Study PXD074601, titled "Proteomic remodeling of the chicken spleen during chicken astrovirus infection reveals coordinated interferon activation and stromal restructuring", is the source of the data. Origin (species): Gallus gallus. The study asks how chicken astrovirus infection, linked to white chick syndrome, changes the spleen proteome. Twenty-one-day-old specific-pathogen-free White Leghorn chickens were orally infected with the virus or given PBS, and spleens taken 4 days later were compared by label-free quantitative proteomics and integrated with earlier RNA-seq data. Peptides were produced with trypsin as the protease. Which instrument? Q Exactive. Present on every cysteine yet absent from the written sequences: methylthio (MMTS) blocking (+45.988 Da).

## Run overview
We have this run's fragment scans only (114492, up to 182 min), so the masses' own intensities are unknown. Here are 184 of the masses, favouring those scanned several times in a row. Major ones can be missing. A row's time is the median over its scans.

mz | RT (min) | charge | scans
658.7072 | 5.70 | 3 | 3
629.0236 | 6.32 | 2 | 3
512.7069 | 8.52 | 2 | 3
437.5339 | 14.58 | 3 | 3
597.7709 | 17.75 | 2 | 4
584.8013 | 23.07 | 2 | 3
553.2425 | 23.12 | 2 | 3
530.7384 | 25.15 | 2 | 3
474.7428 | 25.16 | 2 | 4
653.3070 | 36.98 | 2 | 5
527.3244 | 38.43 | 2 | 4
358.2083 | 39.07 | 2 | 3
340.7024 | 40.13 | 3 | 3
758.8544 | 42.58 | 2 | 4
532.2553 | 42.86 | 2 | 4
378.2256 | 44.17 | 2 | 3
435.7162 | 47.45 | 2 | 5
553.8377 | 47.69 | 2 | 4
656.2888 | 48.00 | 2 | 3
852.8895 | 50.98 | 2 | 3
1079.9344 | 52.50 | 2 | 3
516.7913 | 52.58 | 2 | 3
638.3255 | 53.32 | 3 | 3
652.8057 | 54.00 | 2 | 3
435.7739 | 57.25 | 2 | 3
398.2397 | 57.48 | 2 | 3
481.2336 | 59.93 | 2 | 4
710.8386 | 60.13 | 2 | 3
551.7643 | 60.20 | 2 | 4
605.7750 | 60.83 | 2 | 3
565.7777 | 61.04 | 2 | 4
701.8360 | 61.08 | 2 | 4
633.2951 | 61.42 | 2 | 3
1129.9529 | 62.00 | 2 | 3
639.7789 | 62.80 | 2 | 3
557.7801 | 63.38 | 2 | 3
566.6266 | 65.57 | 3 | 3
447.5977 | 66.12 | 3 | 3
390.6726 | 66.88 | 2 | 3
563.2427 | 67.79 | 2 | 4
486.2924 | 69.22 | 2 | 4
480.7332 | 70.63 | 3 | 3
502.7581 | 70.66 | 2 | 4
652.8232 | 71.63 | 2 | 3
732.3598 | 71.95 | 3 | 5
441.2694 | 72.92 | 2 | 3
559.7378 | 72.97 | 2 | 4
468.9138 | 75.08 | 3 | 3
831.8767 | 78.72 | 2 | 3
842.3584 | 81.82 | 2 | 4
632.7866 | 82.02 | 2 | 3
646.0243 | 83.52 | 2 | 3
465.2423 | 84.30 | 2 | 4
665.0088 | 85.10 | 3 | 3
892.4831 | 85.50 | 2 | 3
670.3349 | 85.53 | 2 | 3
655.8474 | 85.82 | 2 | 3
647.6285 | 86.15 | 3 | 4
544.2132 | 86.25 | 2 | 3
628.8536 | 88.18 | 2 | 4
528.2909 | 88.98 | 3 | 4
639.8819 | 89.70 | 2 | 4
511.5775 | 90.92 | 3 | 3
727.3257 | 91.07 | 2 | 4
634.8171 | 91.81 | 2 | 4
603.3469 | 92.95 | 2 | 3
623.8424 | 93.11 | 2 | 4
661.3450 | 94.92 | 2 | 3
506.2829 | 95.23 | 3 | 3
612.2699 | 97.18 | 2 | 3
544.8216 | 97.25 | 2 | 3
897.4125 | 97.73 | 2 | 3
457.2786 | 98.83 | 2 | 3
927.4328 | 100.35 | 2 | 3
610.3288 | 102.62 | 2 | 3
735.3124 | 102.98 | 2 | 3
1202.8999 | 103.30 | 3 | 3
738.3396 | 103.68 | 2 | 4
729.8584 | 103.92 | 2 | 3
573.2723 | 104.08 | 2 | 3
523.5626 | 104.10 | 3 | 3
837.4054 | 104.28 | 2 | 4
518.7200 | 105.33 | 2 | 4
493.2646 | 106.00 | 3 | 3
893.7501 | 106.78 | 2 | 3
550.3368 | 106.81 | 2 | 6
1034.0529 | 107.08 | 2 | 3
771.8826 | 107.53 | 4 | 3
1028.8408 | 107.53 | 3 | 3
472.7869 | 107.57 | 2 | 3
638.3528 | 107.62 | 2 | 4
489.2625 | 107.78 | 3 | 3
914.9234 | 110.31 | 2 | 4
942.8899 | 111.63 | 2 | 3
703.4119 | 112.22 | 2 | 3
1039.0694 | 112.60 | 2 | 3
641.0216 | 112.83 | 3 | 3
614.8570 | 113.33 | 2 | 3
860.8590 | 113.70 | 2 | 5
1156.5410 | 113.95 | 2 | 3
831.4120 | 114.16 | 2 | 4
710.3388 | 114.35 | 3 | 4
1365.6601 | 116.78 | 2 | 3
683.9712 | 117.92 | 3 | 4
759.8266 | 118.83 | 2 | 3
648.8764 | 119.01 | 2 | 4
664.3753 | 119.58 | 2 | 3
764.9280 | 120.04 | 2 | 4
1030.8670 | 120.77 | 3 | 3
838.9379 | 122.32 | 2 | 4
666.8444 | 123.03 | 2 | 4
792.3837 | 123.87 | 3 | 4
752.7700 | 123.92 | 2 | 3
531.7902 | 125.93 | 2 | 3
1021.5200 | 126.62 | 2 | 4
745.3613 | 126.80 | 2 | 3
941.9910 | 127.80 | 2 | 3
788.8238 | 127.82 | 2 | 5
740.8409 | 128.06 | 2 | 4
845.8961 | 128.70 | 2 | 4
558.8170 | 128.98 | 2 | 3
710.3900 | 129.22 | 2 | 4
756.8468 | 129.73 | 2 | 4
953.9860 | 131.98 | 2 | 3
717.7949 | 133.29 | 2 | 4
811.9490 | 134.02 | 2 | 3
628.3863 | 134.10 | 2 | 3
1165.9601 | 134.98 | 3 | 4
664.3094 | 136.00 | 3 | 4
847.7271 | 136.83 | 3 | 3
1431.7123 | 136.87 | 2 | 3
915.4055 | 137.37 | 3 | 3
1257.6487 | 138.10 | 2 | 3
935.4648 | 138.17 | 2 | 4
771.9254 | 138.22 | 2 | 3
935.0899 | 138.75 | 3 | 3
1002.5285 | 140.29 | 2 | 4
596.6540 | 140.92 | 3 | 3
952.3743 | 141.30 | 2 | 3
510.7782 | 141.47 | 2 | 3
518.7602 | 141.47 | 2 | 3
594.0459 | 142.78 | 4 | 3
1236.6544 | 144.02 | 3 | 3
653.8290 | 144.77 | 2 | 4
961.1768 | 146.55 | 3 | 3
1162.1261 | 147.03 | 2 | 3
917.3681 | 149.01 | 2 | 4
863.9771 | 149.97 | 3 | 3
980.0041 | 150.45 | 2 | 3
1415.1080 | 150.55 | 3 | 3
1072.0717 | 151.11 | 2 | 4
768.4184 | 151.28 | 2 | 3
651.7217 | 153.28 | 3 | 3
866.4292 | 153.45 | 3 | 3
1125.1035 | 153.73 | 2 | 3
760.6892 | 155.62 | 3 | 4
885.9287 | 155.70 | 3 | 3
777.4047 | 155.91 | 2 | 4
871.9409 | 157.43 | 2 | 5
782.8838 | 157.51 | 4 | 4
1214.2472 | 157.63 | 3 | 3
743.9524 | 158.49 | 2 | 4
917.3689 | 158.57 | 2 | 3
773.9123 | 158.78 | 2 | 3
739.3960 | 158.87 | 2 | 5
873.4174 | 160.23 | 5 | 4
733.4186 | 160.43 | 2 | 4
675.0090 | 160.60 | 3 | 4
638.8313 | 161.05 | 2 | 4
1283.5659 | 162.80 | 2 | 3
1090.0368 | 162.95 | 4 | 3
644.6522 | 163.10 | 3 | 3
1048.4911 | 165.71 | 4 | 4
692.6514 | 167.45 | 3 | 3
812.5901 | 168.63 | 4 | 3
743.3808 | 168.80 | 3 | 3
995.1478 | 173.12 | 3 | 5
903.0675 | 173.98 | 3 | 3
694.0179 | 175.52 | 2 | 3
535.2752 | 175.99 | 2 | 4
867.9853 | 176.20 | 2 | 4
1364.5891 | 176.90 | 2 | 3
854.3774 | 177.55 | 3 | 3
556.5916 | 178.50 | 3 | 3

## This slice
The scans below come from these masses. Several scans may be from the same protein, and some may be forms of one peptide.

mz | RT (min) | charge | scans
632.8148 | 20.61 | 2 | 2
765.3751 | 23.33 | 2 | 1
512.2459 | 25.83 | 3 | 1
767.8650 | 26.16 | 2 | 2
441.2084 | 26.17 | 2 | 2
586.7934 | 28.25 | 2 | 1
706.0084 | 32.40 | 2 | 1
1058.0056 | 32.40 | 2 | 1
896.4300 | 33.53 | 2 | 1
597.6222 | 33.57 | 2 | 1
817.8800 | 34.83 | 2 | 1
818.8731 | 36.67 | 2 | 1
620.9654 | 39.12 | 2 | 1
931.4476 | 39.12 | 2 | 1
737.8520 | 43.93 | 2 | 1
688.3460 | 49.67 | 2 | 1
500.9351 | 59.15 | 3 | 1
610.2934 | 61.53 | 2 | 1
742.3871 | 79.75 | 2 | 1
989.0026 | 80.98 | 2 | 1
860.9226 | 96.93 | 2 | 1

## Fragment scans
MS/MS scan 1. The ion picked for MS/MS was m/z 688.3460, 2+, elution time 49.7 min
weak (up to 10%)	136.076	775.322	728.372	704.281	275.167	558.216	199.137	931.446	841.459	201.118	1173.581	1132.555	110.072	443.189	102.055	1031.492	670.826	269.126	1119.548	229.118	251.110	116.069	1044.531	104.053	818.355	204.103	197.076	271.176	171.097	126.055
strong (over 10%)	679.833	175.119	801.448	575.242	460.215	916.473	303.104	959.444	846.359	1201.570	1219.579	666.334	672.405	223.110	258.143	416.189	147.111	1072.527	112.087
Ions assigned:
  175.119 y1
  672.405 y6
  801.448 y7
  916.473 y8
  1031.492 y9
  1132.555 y10
  1219.579 y11
  460.215 b4
  575.242 b5
  704.281 b6
  775.322 b7
  846.359 b8
  959.444 b9
  1072.527 b10
  1201.570 b11
  443.189 b4-NH3
  558.216 b5-NH3
  931.446 a9
  1044.531 a10
  1173.581 a11
  679.833 precursor-NH3(2+)
  102.055 immonium E
  112.087 immonium R-NH3
Top candidate: RSTDDEAALLER (0.99)
From: Caldesmon (CALD1, P12957)

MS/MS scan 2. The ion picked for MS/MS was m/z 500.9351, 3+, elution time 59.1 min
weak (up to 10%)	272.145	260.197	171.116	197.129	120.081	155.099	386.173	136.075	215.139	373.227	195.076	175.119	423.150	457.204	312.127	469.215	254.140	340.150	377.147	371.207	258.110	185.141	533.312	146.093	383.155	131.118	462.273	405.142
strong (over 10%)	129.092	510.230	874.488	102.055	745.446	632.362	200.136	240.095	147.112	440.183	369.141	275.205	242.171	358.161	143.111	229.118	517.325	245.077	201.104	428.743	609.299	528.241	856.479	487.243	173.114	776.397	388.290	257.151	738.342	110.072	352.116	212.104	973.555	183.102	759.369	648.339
Ions assigned:
  147.112 y1
  275.205 y2
  388.290 y3
  632.362 y5
  745.446 y6
  373.227 y6(2+)
  874.488 y7
  973.555 y8
  457.204 b4
  528.241 b5
  856.479 y7-H2O
  428.743 y7-H2O(2+)
  240.095 b2-NH3
  369.141 b3-NH3
  440.183 b4-NH3
  510.230 b5-H2O
  609.299 b6-H2O
  738.342 b7-H2O
  229.118 VE internal
  245.077 DE internal
  258.110 QE internal
  340.150 ELD-H2O internal
  358.161 ELD internal
  102.055 immonium E
Top candidate: QQEAAVELDELKK (0.99)
From: Caldesmon (CALD1, P12957)

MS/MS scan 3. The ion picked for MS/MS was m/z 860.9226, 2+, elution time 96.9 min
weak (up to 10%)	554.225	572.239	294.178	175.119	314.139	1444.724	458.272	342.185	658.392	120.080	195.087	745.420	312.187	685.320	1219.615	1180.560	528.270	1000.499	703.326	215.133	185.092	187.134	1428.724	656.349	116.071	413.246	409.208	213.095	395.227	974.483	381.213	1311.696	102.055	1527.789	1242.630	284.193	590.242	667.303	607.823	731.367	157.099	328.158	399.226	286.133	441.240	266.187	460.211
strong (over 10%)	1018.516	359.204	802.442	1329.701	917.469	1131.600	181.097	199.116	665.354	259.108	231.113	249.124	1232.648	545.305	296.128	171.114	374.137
Ions assigned:
  175.119 y1
  359.204 y3
  458.272 y4
  545.305 y5
  658.392 y6
  745.420 y7
  802.442 y8
  917.469 y9
  1018.516 y10
  1131.600 y11
  1232.648 y12
  1329.701 y13
  665.354 y13(2+)
  1444.724 y14
  590.242 b5
  703.326 b6
  1000.499 y10-H2O
  607.823 y12-H2O(2+)
  1311.696 y13-H2O
  656.349 y13-H2O(2+)
  259.108 b2-H2O
  374.137 b3-H2O
  572.239 b5-H2O
  685.320 b6-H2O
  102.055 a1
  249.124 a2
  157.099 PS-CO internal
  185.092 PS internal
  528.270 PTITD internal
  120.080 immonium F
Top candidate: EFDPTITDGSLSVPSR (0.99)
From: Caldesmon (CALD1, P12957)

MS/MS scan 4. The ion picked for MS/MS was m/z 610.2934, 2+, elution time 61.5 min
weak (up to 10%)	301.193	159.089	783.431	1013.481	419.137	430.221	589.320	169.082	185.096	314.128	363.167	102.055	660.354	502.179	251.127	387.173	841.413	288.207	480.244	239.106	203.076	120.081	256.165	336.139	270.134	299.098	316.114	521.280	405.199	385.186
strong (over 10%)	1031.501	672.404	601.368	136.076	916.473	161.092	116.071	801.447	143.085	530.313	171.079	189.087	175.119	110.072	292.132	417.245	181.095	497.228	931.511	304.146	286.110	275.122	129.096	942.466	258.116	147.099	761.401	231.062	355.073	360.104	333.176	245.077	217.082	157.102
Compared with scan 1, the neutral mass is about 156.11 Da lighter. The peaks in common include scan 1's y1, y6, y7, y8 and y9. Moved by the same mass: that scan's b5 to 419.137 (b4 here).
Ions assigned:
  175.119 y1
  417.245 y3
  601.368 y5
  672.404 y6
  801.447 y7
  916.473 y8
  1031.501 y9
  189.087 b2
  419.137 b4
  783.431 y7-H2O
  1013.481 y9-H2O
  161.092 a2
  217.082 TD internal
  231.062 DD internal
  245.077 DE internal
  256.165 AAL internal
  316.114 DEA internal
  360.104 DDE internal
  102.055 immonium E
Top candidate: STDDEAALLER (0.99)
From: Caldesmon (CALD1, P12957)

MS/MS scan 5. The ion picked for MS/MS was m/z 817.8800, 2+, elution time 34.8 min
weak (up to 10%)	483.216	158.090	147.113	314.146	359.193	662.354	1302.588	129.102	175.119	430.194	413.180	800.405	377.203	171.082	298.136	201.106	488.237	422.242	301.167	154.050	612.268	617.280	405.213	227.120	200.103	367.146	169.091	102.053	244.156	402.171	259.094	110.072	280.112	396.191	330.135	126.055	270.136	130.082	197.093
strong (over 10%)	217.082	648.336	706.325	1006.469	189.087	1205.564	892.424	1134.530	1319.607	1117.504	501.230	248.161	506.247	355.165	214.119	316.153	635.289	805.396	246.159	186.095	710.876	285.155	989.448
Ions assigned:
  147.113 y1
  248.161 y2
  377.203 y3
  506.247 y4
  635.289 y5
  706.325 y6
  805.396 y7
  892.424 y8
  1006.469 y9
  1134.530 y10
  1205.564 y11
  1319.607 y12
  217.082 b2
  316.153 b3
  430.194 b4
  501.230 b5
  129.102 y1-H2O
  359.193 y3-H2O
  488.237 y4-H2O
  617.280 y5-H2O
  989.448 y9-NH3
  1117.504 y10-NH3
  1302.588 y12-NH3
  298.136 b3-H2O
  483.216 b5-H2O
  612.268 b6-NH3
  189.087 a2
  200.103 AQ internal
  214.119 VN internal
  259.094 EE internal
  285.155 VNA internal
  314.146 NAQ internal
Top candidate: SEVNAQNSVAEEETK (0.99)
From: Caldesmon (CALD1, P12957)

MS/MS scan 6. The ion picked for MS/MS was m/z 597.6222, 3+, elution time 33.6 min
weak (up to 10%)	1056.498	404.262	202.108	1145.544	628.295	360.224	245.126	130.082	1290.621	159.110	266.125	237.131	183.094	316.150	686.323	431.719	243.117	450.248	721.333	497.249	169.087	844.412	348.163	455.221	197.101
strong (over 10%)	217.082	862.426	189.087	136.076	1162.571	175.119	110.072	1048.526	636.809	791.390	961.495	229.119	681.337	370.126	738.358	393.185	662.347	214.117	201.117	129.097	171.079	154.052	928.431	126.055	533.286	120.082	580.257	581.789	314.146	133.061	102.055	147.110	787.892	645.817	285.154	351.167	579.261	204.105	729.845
Compared with scan 5, the neutral mass is about 156.10 Da heavier. Recurring here: that scan's b2 and b3. Shifted by that mass: that scan's y2 to 404.262 (y3 here), y4 to 662.347 (y5 here), y5 to 791.390 (y6 here), y6 to 862.426 (y7 here), y7 to 961.495 (y8 here).
Ions assigned:
  175.119 y1
  404.262 y3
  662.347 y5
  791.390 y6
  862.426 y7
  431.719 y7(2+)
  961.495 y8
  1048.526 y9
  1162.571 y10
  581.789 y10(2+)
  1290.621 y11
  645.817 y11(2+)
  681.337 y12(2+)
  738.358 y13(2+)
  787.892 y14(2+)
  217.082 b2
  316.150 b3
  844.412 y7-H2O
  1145.544 y10-NH3
  636.809 y11-H2O(2+)
  729.845 y13-NH3(2+)
  189.087 a2
  214.117 VN internal
  229.119 EV internal
  285.154 VNA internal
  314.146 NAQ internal
  102.055 immonium E
Top candidate: SEVNAQNSVAEEETKR (0.99)
From: Caldesmon (CALD1, P12957)

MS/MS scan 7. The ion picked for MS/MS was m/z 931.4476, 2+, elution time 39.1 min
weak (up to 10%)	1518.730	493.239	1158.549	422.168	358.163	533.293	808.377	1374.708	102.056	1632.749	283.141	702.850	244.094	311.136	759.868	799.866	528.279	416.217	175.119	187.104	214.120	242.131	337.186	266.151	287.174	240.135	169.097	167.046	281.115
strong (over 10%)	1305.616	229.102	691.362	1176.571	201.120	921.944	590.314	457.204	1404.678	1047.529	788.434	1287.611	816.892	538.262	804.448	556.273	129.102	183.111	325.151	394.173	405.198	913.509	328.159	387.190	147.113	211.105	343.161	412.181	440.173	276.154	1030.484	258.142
Ions assigned:
  147.113 y1
  276.154 y2
  405.198 y3
  533.293 y4
  590.314 y5
  691.362 y6
  804.448 y7
  1047.529 y9
  1176.571 y10
  1305.616 y11
  1404.678 y12
  702.850 y12(2+)
  1518.730 y13
  759.868 y13(2+)
  816.892 y14(2+)
  343.161 b3
  457.204 b4
  556.273 b5
  129.102 y1-H2O
  258.142 y2-H2O
  387.190 y3-H2O
  1287.611 y11-H2O
  808.377 y14-NH3(2+)
  211.105 b2-H2O
  325.151 b3-H2O
  440.173 b4-NH3
  538.262 b5-H2O
  102.056 a1
  528.279 a5
  921.944 precursor-H2O(2+)
  214.120 VN internal
  244.094 EN internal
  287.174 TGK internal
  358.163 VEE internal
  416.217 TGKE internal
Top candidate: EVNNVEENEITGKEEK selected as M+1 (0.99)
From: Caldesmon (CALD1, P12957)

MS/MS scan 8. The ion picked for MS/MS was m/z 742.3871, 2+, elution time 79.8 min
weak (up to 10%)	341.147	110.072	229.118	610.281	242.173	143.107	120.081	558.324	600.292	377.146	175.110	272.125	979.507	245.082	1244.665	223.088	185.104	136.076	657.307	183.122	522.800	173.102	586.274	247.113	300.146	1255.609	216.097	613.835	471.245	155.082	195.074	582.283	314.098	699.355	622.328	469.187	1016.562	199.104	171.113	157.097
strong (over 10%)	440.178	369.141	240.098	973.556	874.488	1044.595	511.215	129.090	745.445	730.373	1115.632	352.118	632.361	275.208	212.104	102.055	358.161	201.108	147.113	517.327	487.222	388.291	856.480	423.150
Relative to scan 2, this peptide measures about 17.02 Da lighter. Shared peaks include scan 2's y1, y2, y3, y5, y6, y7 and y8. Shifted by that mass: that scan's b4 to 440.178, b5 to 511.215.
Ions assigned:
  147.113 y1
  275.208 y2
  388.291 y3
  632.361 y5
  745.445 y6
  874.488 y7
  973.556 y8
  1044.595 y9
  522.800 y9(2+)
  1115.632 y10
  558.324 y10(2+)
  1244.665 y11
  240.098 b2
  369.141 b3
  440.178 b4
  511.215 b5
  610.281 b6
  856.480 y7-H2O
  613.835 y11-H2O(2+)
  352.118 b3-NH3
  423.150 b4-NH3
  212.104 a2
  341.147 a3
  171.113 AV internal
  229.118 VE internal
  272.125 EAA internal
  358.161 ELD internal
  471.245 LDEL internal
  102.055 immonium E
Top candidate: [Gln->pyro-Glu]-QQEAAVELDELKK (0.99)
From: Caldesmon (CALD1, P12957)

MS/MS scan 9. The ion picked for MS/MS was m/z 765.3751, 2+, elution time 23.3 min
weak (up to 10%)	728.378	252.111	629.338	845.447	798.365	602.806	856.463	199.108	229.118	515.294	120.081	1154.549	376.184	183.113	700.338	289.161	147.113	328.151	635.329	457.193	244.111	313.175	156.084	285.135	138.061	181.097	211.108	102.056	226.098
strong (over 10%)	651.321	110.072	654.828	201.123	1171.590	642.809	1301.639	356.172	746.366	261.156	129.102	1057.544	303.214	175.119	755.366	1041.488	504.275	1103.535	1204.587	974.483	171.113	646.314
Ions assigned:
  147.113 y1
  261.156 y2
  376.184 y3
  504.275 y4
  845.447 y7
  974.483 y8
  1103.535 y9
  1204.587 y10
  1301.639 y11
  651.321 y11(2+)
  229.118 b2
  1154.549 b10
  129.102 y1-H2O
  642.809 y11-NH3(2+)
  211.108 b2-H2O
  102.056 a1
  201.123 a2
  171.113 PT-CO internal
  181.097 PT-H2O internal
  199.108 PT internal
  328.151 PTE internal
  457.193 PTEE internal
Top candidate: EVPTEENQVKDNK (0.99)
From: a variant or close relative of Caldesmon (CALD1, P12957)

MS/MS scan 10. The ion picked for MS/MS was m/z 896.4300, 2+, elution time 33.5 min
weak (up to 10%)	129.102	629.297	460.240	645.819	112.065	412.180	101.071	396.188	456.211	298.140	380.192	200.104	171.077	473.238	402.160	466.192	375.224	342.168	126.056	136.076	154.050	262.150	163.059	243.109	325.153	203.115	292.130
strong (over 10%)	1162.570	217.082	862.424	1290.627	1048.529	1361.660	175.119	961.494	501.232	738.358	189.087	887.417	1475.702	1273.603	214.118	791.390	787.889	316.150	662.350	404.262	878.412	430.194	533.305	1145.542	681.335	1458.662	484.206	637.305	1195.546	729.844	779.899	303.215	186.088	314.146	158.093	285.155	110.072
Ions assigned:
  175.119 y1
  303.215 y2
  404.262 y3
  533.305 y4
  662.350 y5
  791.390 y6
  862.424 y7
  961.494 y8
  1048.529 y9
  1162.570 y10
  1290.627 y11
  645.819 y11(2+)
  1361.660 y12
  681.335 y12(2+)
  1475.702 y13
  738.358 y13(2+)
  787.889 y14(2+)
  217.082 b2
  316.150 b3
  430.194 b4
  501.232 b5
  158.093 y1-NH3
  1145.542 y10-NH3
  1273.603 y11-NH3
  637.305 y11-NH3(2+)
  729.844 y13-NH3(2+)
  298.140 b3-H2O
  412.180 b4-H2O
  484.206 b5-NH3
  189.087 a2
  473.238 a5
  887.417 precursor-NH3(2+)
  186.088 NA internal
  200.104 AQ internal
  214.118 VN internal
  243.109 QN internal
  285.155 VNA internal
  314.146 NAQ internal
  101.071 immonium Q
Top candidate: SEVNAQNSVAEEETKR selected as M+1 (0.99)
From: Caldesmon (CALD1, P12957)

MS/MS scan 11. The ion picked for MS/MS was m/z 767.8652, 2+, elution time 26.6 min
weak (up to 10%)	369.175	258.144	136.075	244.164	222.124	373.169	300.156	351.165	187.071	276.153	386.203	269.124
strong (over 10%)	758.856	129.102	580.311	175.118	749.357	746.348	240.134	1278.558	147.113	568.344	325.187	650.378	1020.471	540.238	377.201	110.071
Ions assigned:
  147.113 y1
  276.153 y2
  377.201 y3
  749.357 y7
  1020.471 y10
  1278.558 y12
  386.203 b3
  129.102 y1-H2O
  258.144 y2-H2O
  240.134 b2-NH3
  369.175 b3-NH3
  758.856 precursor-H2O(2+)
  187.071 EG internal
  373.169 VSGE internal
Top candidate: QKEEGDVSGEVTEK (0.99)
From: Caldesmon (CALD1, P12957)

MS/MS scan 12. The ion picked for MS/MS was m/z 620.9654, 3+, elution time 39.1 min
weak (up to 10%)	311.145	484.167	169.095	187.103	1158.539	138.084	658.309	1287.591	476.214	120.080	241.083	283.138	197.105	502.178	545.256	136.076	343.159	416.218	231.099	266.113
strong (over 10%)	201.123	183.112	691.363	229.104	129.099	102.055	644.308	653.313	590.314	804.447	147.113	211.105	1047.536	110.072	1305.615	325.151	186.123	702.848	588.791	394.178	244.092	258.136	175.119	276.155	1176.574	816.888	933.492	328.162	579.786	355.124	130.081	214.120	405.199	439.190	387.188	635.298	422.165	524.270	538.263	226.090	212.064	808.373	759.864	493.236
Ions assigned:
  147.113 y1
  276.155 y2
  405.199 y3
  590.314 y5
  691.363 y6
  804.447 y7
  933.492 y8
  1047.536 y9
  524.270 y9(2+)
  1176.574 y10
  588.791 y10(2+)
  1305.615 y11
  653.313 y11(2+)
  702.848 y12(2+)
  759.864 y13(2+)
  816.888 y14(2+)
  343.159 b3
  387.188 y3-H2O
  579.786 y10-H2O(2+)
  644.308 y11-H2O(2+)
  808.373 y14-NH3(2+)
  211.105 b2-H2O
  325.151 b3-H2O
  439.190 b4-H2O
  538.263 b5-H2O
  102.055 a1
  201.123 a2
  186.123 GK internal
  214.120 VN internal
  244.092 EN internal
  328.162 VNN internal
  416.218 TGKE internal
  502.178 EENE internal
Top candidate: EVNNVEENEITGKEEK (0.99)
From: Caldesmon (CALD1, P12957)

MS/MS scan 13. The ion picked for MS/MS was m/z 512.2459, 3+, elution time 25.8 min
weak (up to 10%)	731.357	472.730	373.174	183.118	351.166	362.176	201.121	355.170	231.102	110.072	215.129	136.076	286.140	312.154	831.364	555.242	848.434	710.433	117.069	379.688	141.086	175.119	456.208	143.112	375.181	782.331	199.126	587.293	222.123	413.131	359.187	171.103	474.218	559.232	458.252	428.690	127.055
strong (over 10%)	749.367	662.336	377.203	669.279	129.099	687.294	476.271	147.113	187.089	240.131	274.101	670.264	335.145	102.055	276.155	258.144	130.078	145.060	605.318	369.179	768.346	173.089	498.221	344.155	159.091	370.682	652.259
Same neutral mass as scan 11, in a different charge state. The peaks in common include scan 11's y1, y2, y3 and y7.
Ions assigned:
  147.113 y1
  276.155 y2
  377.203 y3
  476.271 y4
  605.318 y5
  662.336 y6
  749.367 y7
  848.434 y8
  687.294 b6
  344.155 b6(2+)
  258.144 y2-H2O
  731.357 y7-H2O
  240.131 b2-NH3
  369.179 b3-NH3
  498.221 b4-NH3
  555.242 b5-NH3
  669.279 b6-H2O
  670.264 b6-NH3
  335.145 b6-H2O(2+)
  768.346 b7-H2O
  428.690 b8-NH3(2+)
  145.060 SG internal
  274.101 SGE internal
  286.140 GEV internal
  373.174 VSGE internal
  102.055 immonium E
Top candidate: QKEEGDVSGEVTEK (0.99)
From: Caldesmon (CALD1, P12957)

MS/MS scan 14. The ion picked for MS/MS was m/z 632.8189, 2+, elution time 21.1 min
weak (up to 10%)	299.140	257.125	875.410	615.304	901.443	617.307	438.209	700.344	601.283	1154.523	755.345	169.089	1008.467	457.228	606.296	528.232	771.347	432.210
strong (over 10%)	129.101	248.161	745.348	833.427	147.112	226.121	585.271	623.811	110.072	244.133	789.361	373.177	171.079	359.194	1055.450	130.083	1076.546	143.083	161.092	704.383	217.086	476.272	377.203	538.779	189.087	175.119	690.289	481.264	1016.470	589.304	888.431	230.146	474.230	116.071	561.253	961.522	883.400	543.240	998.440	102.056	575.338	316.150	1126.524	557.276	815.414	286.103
Ions assigned:
  147.112 y1
  248.161 y2
  377.203 y3
  476.272 y4
  575.338 y5
  704.383 y6
  833.427 y7
  961.522 y8
  481.264 y8(2+)
  1076.546 y9
  538.779 y9(2+)
  589.304 y10(2+)
  189.087 b2
  432.210 b4
  561.253 b5
  690.289 b6
  789.361 b7
  888.431 b8
  129.101 y1-H2O
  359.194 y3-H2O
  815.414 y7-H2O
  171.079 b2-H2O
  286.103 b3-H2O
  543.240 b5-H2O
  771.347 b7-H2O
  161.092 a2
  623.811 precursor-H2O(2+)
  457.228 EEVV internal
  102.056 immonium E
Top candidate: STDKEEVVETK (0.99)
From: Caldesmon (CALD1, P12957)

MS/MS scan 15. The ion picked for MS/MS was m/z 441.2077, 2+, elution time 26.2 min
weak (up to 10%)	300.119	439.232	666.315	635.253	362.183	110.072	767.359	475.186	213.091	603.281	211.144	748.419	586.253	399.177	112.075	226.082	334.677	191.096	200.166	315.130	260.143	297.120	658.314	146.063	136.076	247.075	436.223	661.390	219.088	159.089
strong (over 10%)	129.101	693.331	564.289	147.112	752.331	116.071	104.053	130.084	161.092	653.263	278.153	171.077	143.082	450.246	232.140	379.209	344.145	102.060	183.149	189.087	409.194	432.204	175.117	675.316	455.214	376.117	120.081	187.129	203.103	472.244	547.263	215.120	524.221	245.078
Ions assigned:
  175.117 y1
  232.140 y2
  379.209 y3
  450.246 y4
  564.289 y5
  693.331 y6
  189.087 b2
  362.183 y3-NH3
  547.263 y5-NH3
  675.316 y6-H2O
  171.077 b2-H2O
  300.119 b3-H2O
  161.092 a2
  432.204 precursor-H2O(2+)
  297.120 ENA-H2O internal
  315.130 ENA internal
  120.081 immonium F
Top candidate: STENAFGR (0.99)
From: Caldesmon (CALD1, P12957)

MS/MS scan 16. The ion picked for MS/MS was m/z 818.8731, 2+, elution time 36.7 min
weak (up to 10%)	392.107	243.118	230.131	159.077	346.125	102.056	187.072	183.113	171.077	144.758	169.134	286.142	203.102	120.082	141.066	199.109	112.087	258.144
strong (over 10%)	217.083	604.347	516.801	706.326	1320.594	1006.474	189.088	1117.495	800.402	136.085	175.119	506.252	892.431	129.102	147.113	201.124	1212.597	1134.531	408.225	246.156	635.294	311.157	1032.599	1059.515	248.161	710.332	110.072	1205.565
Ions assigned:
  147.113 y1
  248.161 y2
  506.252 y4
  635.294 y5
  706.326 y6
  892.431 y8
  1006.474 y9
  1134.531 y10
  1205.565 y11
  1320.594 y12
  710.332 y13(2+)
  217.083 b2
  129.102 y1-H2O
  1117.495 y10-NH3
  189.088 a2
  159.077 N[Deamidated]A-CO internal
  187.072 N[Deamidated]A internal
  258.144 SVA internal
  286.142 VN[Deamidated]A internal
  102.056 immonium E
Top candidate: SEVN[Deamidated]AQNSVAEEETK selected as M+1 (0.90)
From: Caldesmon (CALD1, P12957)

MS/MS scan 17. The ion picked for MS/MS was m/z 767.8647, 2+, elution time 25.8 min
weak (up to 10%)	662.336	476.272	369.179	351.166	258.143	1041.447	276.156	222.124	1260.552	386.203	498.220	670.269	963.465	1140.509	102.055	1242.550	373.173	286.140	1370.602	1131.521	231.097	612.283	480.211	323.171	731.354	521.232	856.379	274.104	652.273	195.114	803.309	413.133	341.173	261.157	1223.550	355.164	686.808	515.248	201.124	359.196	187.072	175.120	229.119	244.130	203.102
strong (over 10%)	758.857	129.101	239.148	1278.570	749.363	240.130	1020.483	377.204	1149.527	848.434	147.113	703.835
Same precursor as scan 11. Recurring here: scan 11's b3, y1, y2, y3, y7, y10 and y12.
Ions assigned:
  147.113 y1
  276.156 y2
  377.204 y3
  476.272 y4
  662.336 y6
  749.363 y7
  848.434 y8
  963.465 y9
  1020.483 y10
  1149.527 y11
  1278.570 y12
  703.835 y13(2+)
  386.203 b3
  515.248 b4
  129.101 y1-H2O
  258.143 y2-H2O
  359.196 y3-H2O
  731.354 y7-H2O
  1131.521 y11-H2O
  1260.552 y12-H2O
  239.148 b2-H2O
  369.179 b3-NH3
  498.220 b4-NH3
  670.269 b6-NH3
  1041.447 b10-H2O
  521.232 b10-H2O(2+)
  1140.509 b11-H2O
  1242.550 b12-NH3
  1370.602 b13-H2O
  758.857 precursor-H2O(2+)
  187.072 EG internal
  201.124 VT internal
  203.102 TE-CO internal
  229.119 EV internal
  231.097 TE internal
  244.130 VSG internal
  274.104 SGE internal
  286.140 GEV internal
  373.173 VSGE internal
  102.055 immonium E
Top candidate: QKEEGDVSGEVTEK (0.99)
From: Caldesmon (CALD1, P12957)

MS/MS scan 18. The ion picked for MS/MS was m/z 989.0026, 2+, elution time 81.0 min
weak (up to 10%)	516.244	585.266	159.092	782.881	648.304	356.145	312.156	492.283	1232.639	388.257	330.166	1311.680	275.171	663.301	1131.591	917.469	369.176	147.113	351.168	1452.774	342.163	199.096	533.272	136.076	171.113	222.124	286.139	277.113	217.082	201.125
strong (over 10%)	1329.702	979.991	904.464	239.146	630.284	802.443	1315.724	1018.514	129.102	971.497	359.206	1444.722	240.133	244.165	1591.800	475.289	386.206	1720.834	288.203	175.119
Relative to scan 3, this peptide measures about 256.16 Da heavier. Recurring here: scan 3's y3, y8, y9, y10, y11, y12, y13 and y14.
Ions assigned:
  175.119 y1
  359.206 y3
  802.443 y8
  917.469 y9
  1018.514 y10
  1131.591 y11
  1232.639 y12
  1329.702 y13
  1444.722 y14
  1591.800 y15
  1720.834 y16
  386.206 b3
  533.272 b4
  648.304 b5
  1311.680 y13-H2O
  239.146 b2-H2O
  240.133 b2-NH3
  369.176 b3-NH3
  516.244 b4-NH3
  630.284 b5-H2O
  979.991 precursor-H2O(2+)
  201.125 SL internal
  217.082 TD internal
  312.156 ITD-H2O internal
  330.166 ITD internal
Top candidate: QKEFDPTITDGSLSVPSR (0.99)
From: Caldesmon (CALD1, P12957)

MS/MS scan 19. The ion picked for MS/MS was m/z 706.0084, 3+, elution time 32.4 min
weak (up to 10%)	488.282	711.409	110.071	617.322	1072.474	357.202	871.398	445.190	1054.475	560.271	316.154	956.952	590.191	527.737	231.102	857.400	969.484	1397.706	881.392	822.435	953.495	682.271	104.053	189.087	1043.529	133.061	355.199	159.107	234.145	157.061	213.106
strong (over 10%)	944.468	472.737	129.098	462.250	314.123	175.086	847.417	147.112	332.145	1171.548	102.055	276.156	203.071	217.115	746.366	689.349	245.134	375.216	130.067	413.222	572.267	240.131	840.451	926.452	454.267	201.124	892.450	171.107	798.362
Ions assigned:
  147.112 y1
  488.282 y4
  617.322 y5
  746.366 y6
  847.417 y7
  944.468 y8
  472.737 y8(2+)
  1043.529 y9
  1397.706 y12
  892.450 y15(2+)
  590.191 b5
  1072.474 b9
  1171.548 b10
  871.398 b15(2+)
  926.452 y8-H2O
  1054.475 b9-H2O
  527.737 b9-H2O(2+)
  355.199 EKP internal
  454.267 PKEV internal
  102.055 immonium E
Top candidate: DSEEEKPKEVPTEENQVK selected as M+1 (0.99)
From: a variant or close relative of Caldesmon (CALD1, P12957)

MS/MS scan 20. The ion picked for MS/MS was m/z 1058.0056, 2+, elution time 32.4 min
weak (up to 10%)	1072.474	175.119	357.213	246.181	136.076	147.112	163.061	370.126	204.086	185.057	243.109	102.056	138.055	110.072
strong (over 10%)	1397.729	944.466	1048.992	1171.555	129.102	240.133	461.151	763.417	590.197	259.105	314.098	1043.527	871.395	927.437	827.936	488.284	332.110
Ions assigned:
  147.112 y1
  246.181 y2
  488.284 y4
  944.466 y8
  1043.527 y9
  1397.729 y12
  763.417 y13(2+)
  827.936 y14(2+)
  332.110 b3
  461.151 b4
  590.197 b5
  1072.474 b9
  1171.555 b10
  871.395 b15(2+)
  129.102 y1-H2O
  357.213 y3-NH3
  927.437 y8-NH3
  185.057 b2-H2O
  314.098 b3-H2O
  1048.992 precursor-H2O(2+)
  243.109 NQ internal
  102.056 immonium E
Top candidate: DSEEEKPKEVPTEENQVK (0.99)
From: a variant or close relative of Caldesmon (CALD1, P12957)

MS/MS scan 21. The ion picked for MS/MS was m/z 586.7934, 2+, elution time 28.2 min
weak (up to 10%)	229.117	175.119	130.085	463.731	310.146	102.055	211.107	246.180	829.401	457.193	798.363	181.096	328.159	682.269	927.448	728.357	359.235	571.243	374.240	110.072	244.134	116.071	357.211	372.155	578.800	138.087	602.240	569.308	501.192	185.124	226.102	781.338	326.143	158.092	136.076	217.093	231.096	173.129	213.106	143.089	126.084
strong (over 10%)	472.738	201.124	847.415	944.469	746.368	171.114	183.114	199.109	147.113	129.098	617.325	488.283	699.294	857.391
Compared with scan 9, this peptide measures about 357.16 Da lighter. Shared peaks include scan 9's b2 and y1. Moved by the same mass: scan 9's y7 to 488.283 (y4 here), y8 to 617.325 (y5 here), y9 to 746.368 (y6 here), y10 to 847.415 (y7 here), y11 to 944.469 (y8 here).
Ions assigned:
  147.113 y1
  246.180 y2
  374.240 y3
  488.283 y4
  617.325 y5
  746.368 y6
  847.415 y7
  944.469 y8
  472.738 y8(2+)
  229.117 b2
  130.085 y1-NH3
  357.211 y3-NH3
  728.357 y6-H2O
  829.401 y7-H2O
  927.448 y8-NH3
  463.731 y8-H2O(2+)
  211.107 b2-H2O
  781.338 b7-H2O
  102.055 a1
  201.124 a2
  171.114 PT-CO internal
  181.096 PT-H2O internal
  199.109 PT internal
  231.096 TE internal
  372.155 ENQ internal
  457.193 PTEE internal
  501.192 EENQ internal
  699.294 PTEENQ internal
Top candidate: EVPTEENQVK (0.99)
From: a variant or close relative of Caldesmon (CALD1, P12957)

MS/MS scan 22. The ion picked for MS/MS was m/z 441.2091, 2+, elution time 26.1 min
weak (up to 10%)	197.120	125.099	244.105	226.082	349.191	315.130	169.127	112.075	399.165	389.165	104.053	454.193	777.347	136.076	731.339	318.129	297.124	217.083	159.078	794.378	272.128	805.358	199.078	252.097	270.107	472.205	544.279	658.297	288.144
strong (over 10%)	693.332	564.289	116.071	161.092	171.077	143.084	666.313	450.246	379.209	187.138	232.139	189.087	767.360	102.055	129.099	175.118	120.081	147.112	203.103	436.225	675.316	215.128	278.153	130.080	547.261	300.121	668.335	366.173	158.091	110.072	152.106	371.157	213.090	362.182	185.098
Same precursor as scan 15 and at about the same time. Shared peaks include scan 15's b2, y1, y2, y3, y4, y5 and y6.
Ions assigned:
  175.118 y1
  232.139 y2
  379.209 y3
  450.246 y4
  564.289 y5
  693.332 y6
  794.378 y7
  189.087 b2
  318.129 b3
  158.091 y1-NH3
  362.182 y3-NH3
  547.261 y5-NH3
  675.316 y6-H2O
  777.347 y7-NH3
  171.077 b2-H2O
  300.121 b3-H2O
  161.092 a2
  315.130 ENA internal
  102.055 immonium E
  120.081 immonium F
Top candidate: STENAFGR (0.99)
From: Caldesmon (CALD1, P12957)

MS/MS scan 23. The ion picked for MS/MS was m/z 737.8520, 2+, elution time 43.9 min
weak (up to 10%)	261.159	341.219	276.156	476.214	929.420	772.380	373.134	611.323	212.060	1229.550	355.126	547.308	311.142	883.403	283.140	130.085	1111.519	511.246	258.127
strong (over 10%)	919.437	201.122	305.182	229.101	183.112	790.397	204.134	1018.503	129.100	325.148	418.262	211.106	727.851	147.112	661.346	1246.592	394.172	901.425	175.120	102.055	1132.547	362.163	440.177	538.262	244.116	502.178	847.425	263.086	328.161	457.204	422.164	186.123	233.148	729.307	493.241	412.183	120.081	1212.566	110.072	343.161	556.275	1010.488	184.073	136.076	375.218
Relative to scan 12, the neutral mass is about 386.18 Da lighter. Recurring here: scan 12's b3 and y1. Shifted by that mass: scan 12's y5 to 204.134 (y2 here), y6 to 305.182 (y3 here), y7 to 418.262 (y4 here), y8 to 547.308 (y5 here), y9 to 661.346 (y6 here).
Ions assigned:
  147.112 y1
  204.134 y2
  305.182 y3
  418.262 y4
  547.308 y5
  661.346 y6
  790.397 y7
  919.437 y8
  1018.503 y9
  1132.547 y10
  1246.592 y11
  343.161 b3
  457.204 b4
  556.275 b5
  130.085 y1-NH3
  186.123 y2-H2O
  772.380 y7-H2O
  901.425 y8-H2O
  211.106 b2-H2O
  325.148 b3-H2O
  440.177 b4-NH3
  538.262 b5-H2O
  102.055 a1
  201.122 a2
  328.161 VNN internal
  355.126 EEN-H2O internal
  373.134 EEN internal
  502.178 EENE internal
Top candidate: EVNNVEENEITGK (0.99)
From: Caldesmon (CALD1, P12957)

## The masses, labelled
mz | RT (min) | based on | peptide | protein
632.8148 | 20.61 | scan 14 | STDKEEVVETK | CALD1
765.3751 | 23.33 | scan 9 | EVPTEENQVKDNK | a variant or close relative of CALD1
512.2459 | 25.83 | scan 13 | QKEEGDVSGEVTEK | CALD1
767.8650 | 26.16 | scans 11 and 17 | QKEEGDVSGEVTEK | CALD1
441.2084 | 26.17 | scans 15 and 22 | STENAFGR | CALD1
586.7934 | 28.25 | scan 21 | EVPTEENQVK | a variant or close relative of CALD1
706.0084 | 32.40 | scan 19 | DSEEEKPKEVPTEENQVK selected as M+1 | a variant or close relative of CALD1
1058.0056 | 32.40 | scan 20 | DSEEEKPKEVPTEENQVK | a variant or close relative of CALD1
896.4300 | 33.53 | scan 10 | SEVNAQNSVAEEETKR selected as M+1 | CALD1
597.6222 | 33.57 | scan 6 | SEVNAQNSVAEEETKR | CALD1
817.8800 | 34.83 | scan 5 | SEVNAQNSVAEEETK | CALD1
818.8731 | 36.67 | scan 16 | SEVN[Deamidated]AQNSVAEEETK selected as M+1 | CALD1
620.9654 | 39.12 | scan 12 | EVNNVEENEITGKEEK | CALD1
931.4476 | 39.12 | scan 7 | EVNNVEENEITGKEEK selected as M+1 | CALD1
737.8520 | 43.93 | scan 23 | EVNNVEENEITGK | CALD1
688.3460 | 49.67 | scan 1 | RSTDDEAALLER | CALD1
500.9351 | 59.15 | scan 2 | QQEAAVELDELKK | CALD1
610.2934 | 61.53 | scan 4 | STDDEAALLER | CALD1
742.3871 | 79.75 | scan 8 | [Gln->pyro-Glu]-QQEAAVELDELKK | CALD1
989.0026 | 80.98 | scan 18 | QKEFDPTITDGSLSVPSR | CALD1
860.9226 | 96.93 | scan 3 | EFDPTITDGSLSVPSR | CALD1

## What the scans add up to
- Scans 1, 2, 3, 4, 5, 6, 7, 8, 9, 10, 11, 12, 13, 14, 15, 16, 17, 18, 19, 20, 21, 22 and 23: 15 peptides of Caldesmon (CALD1, P12957) or of its close relatives.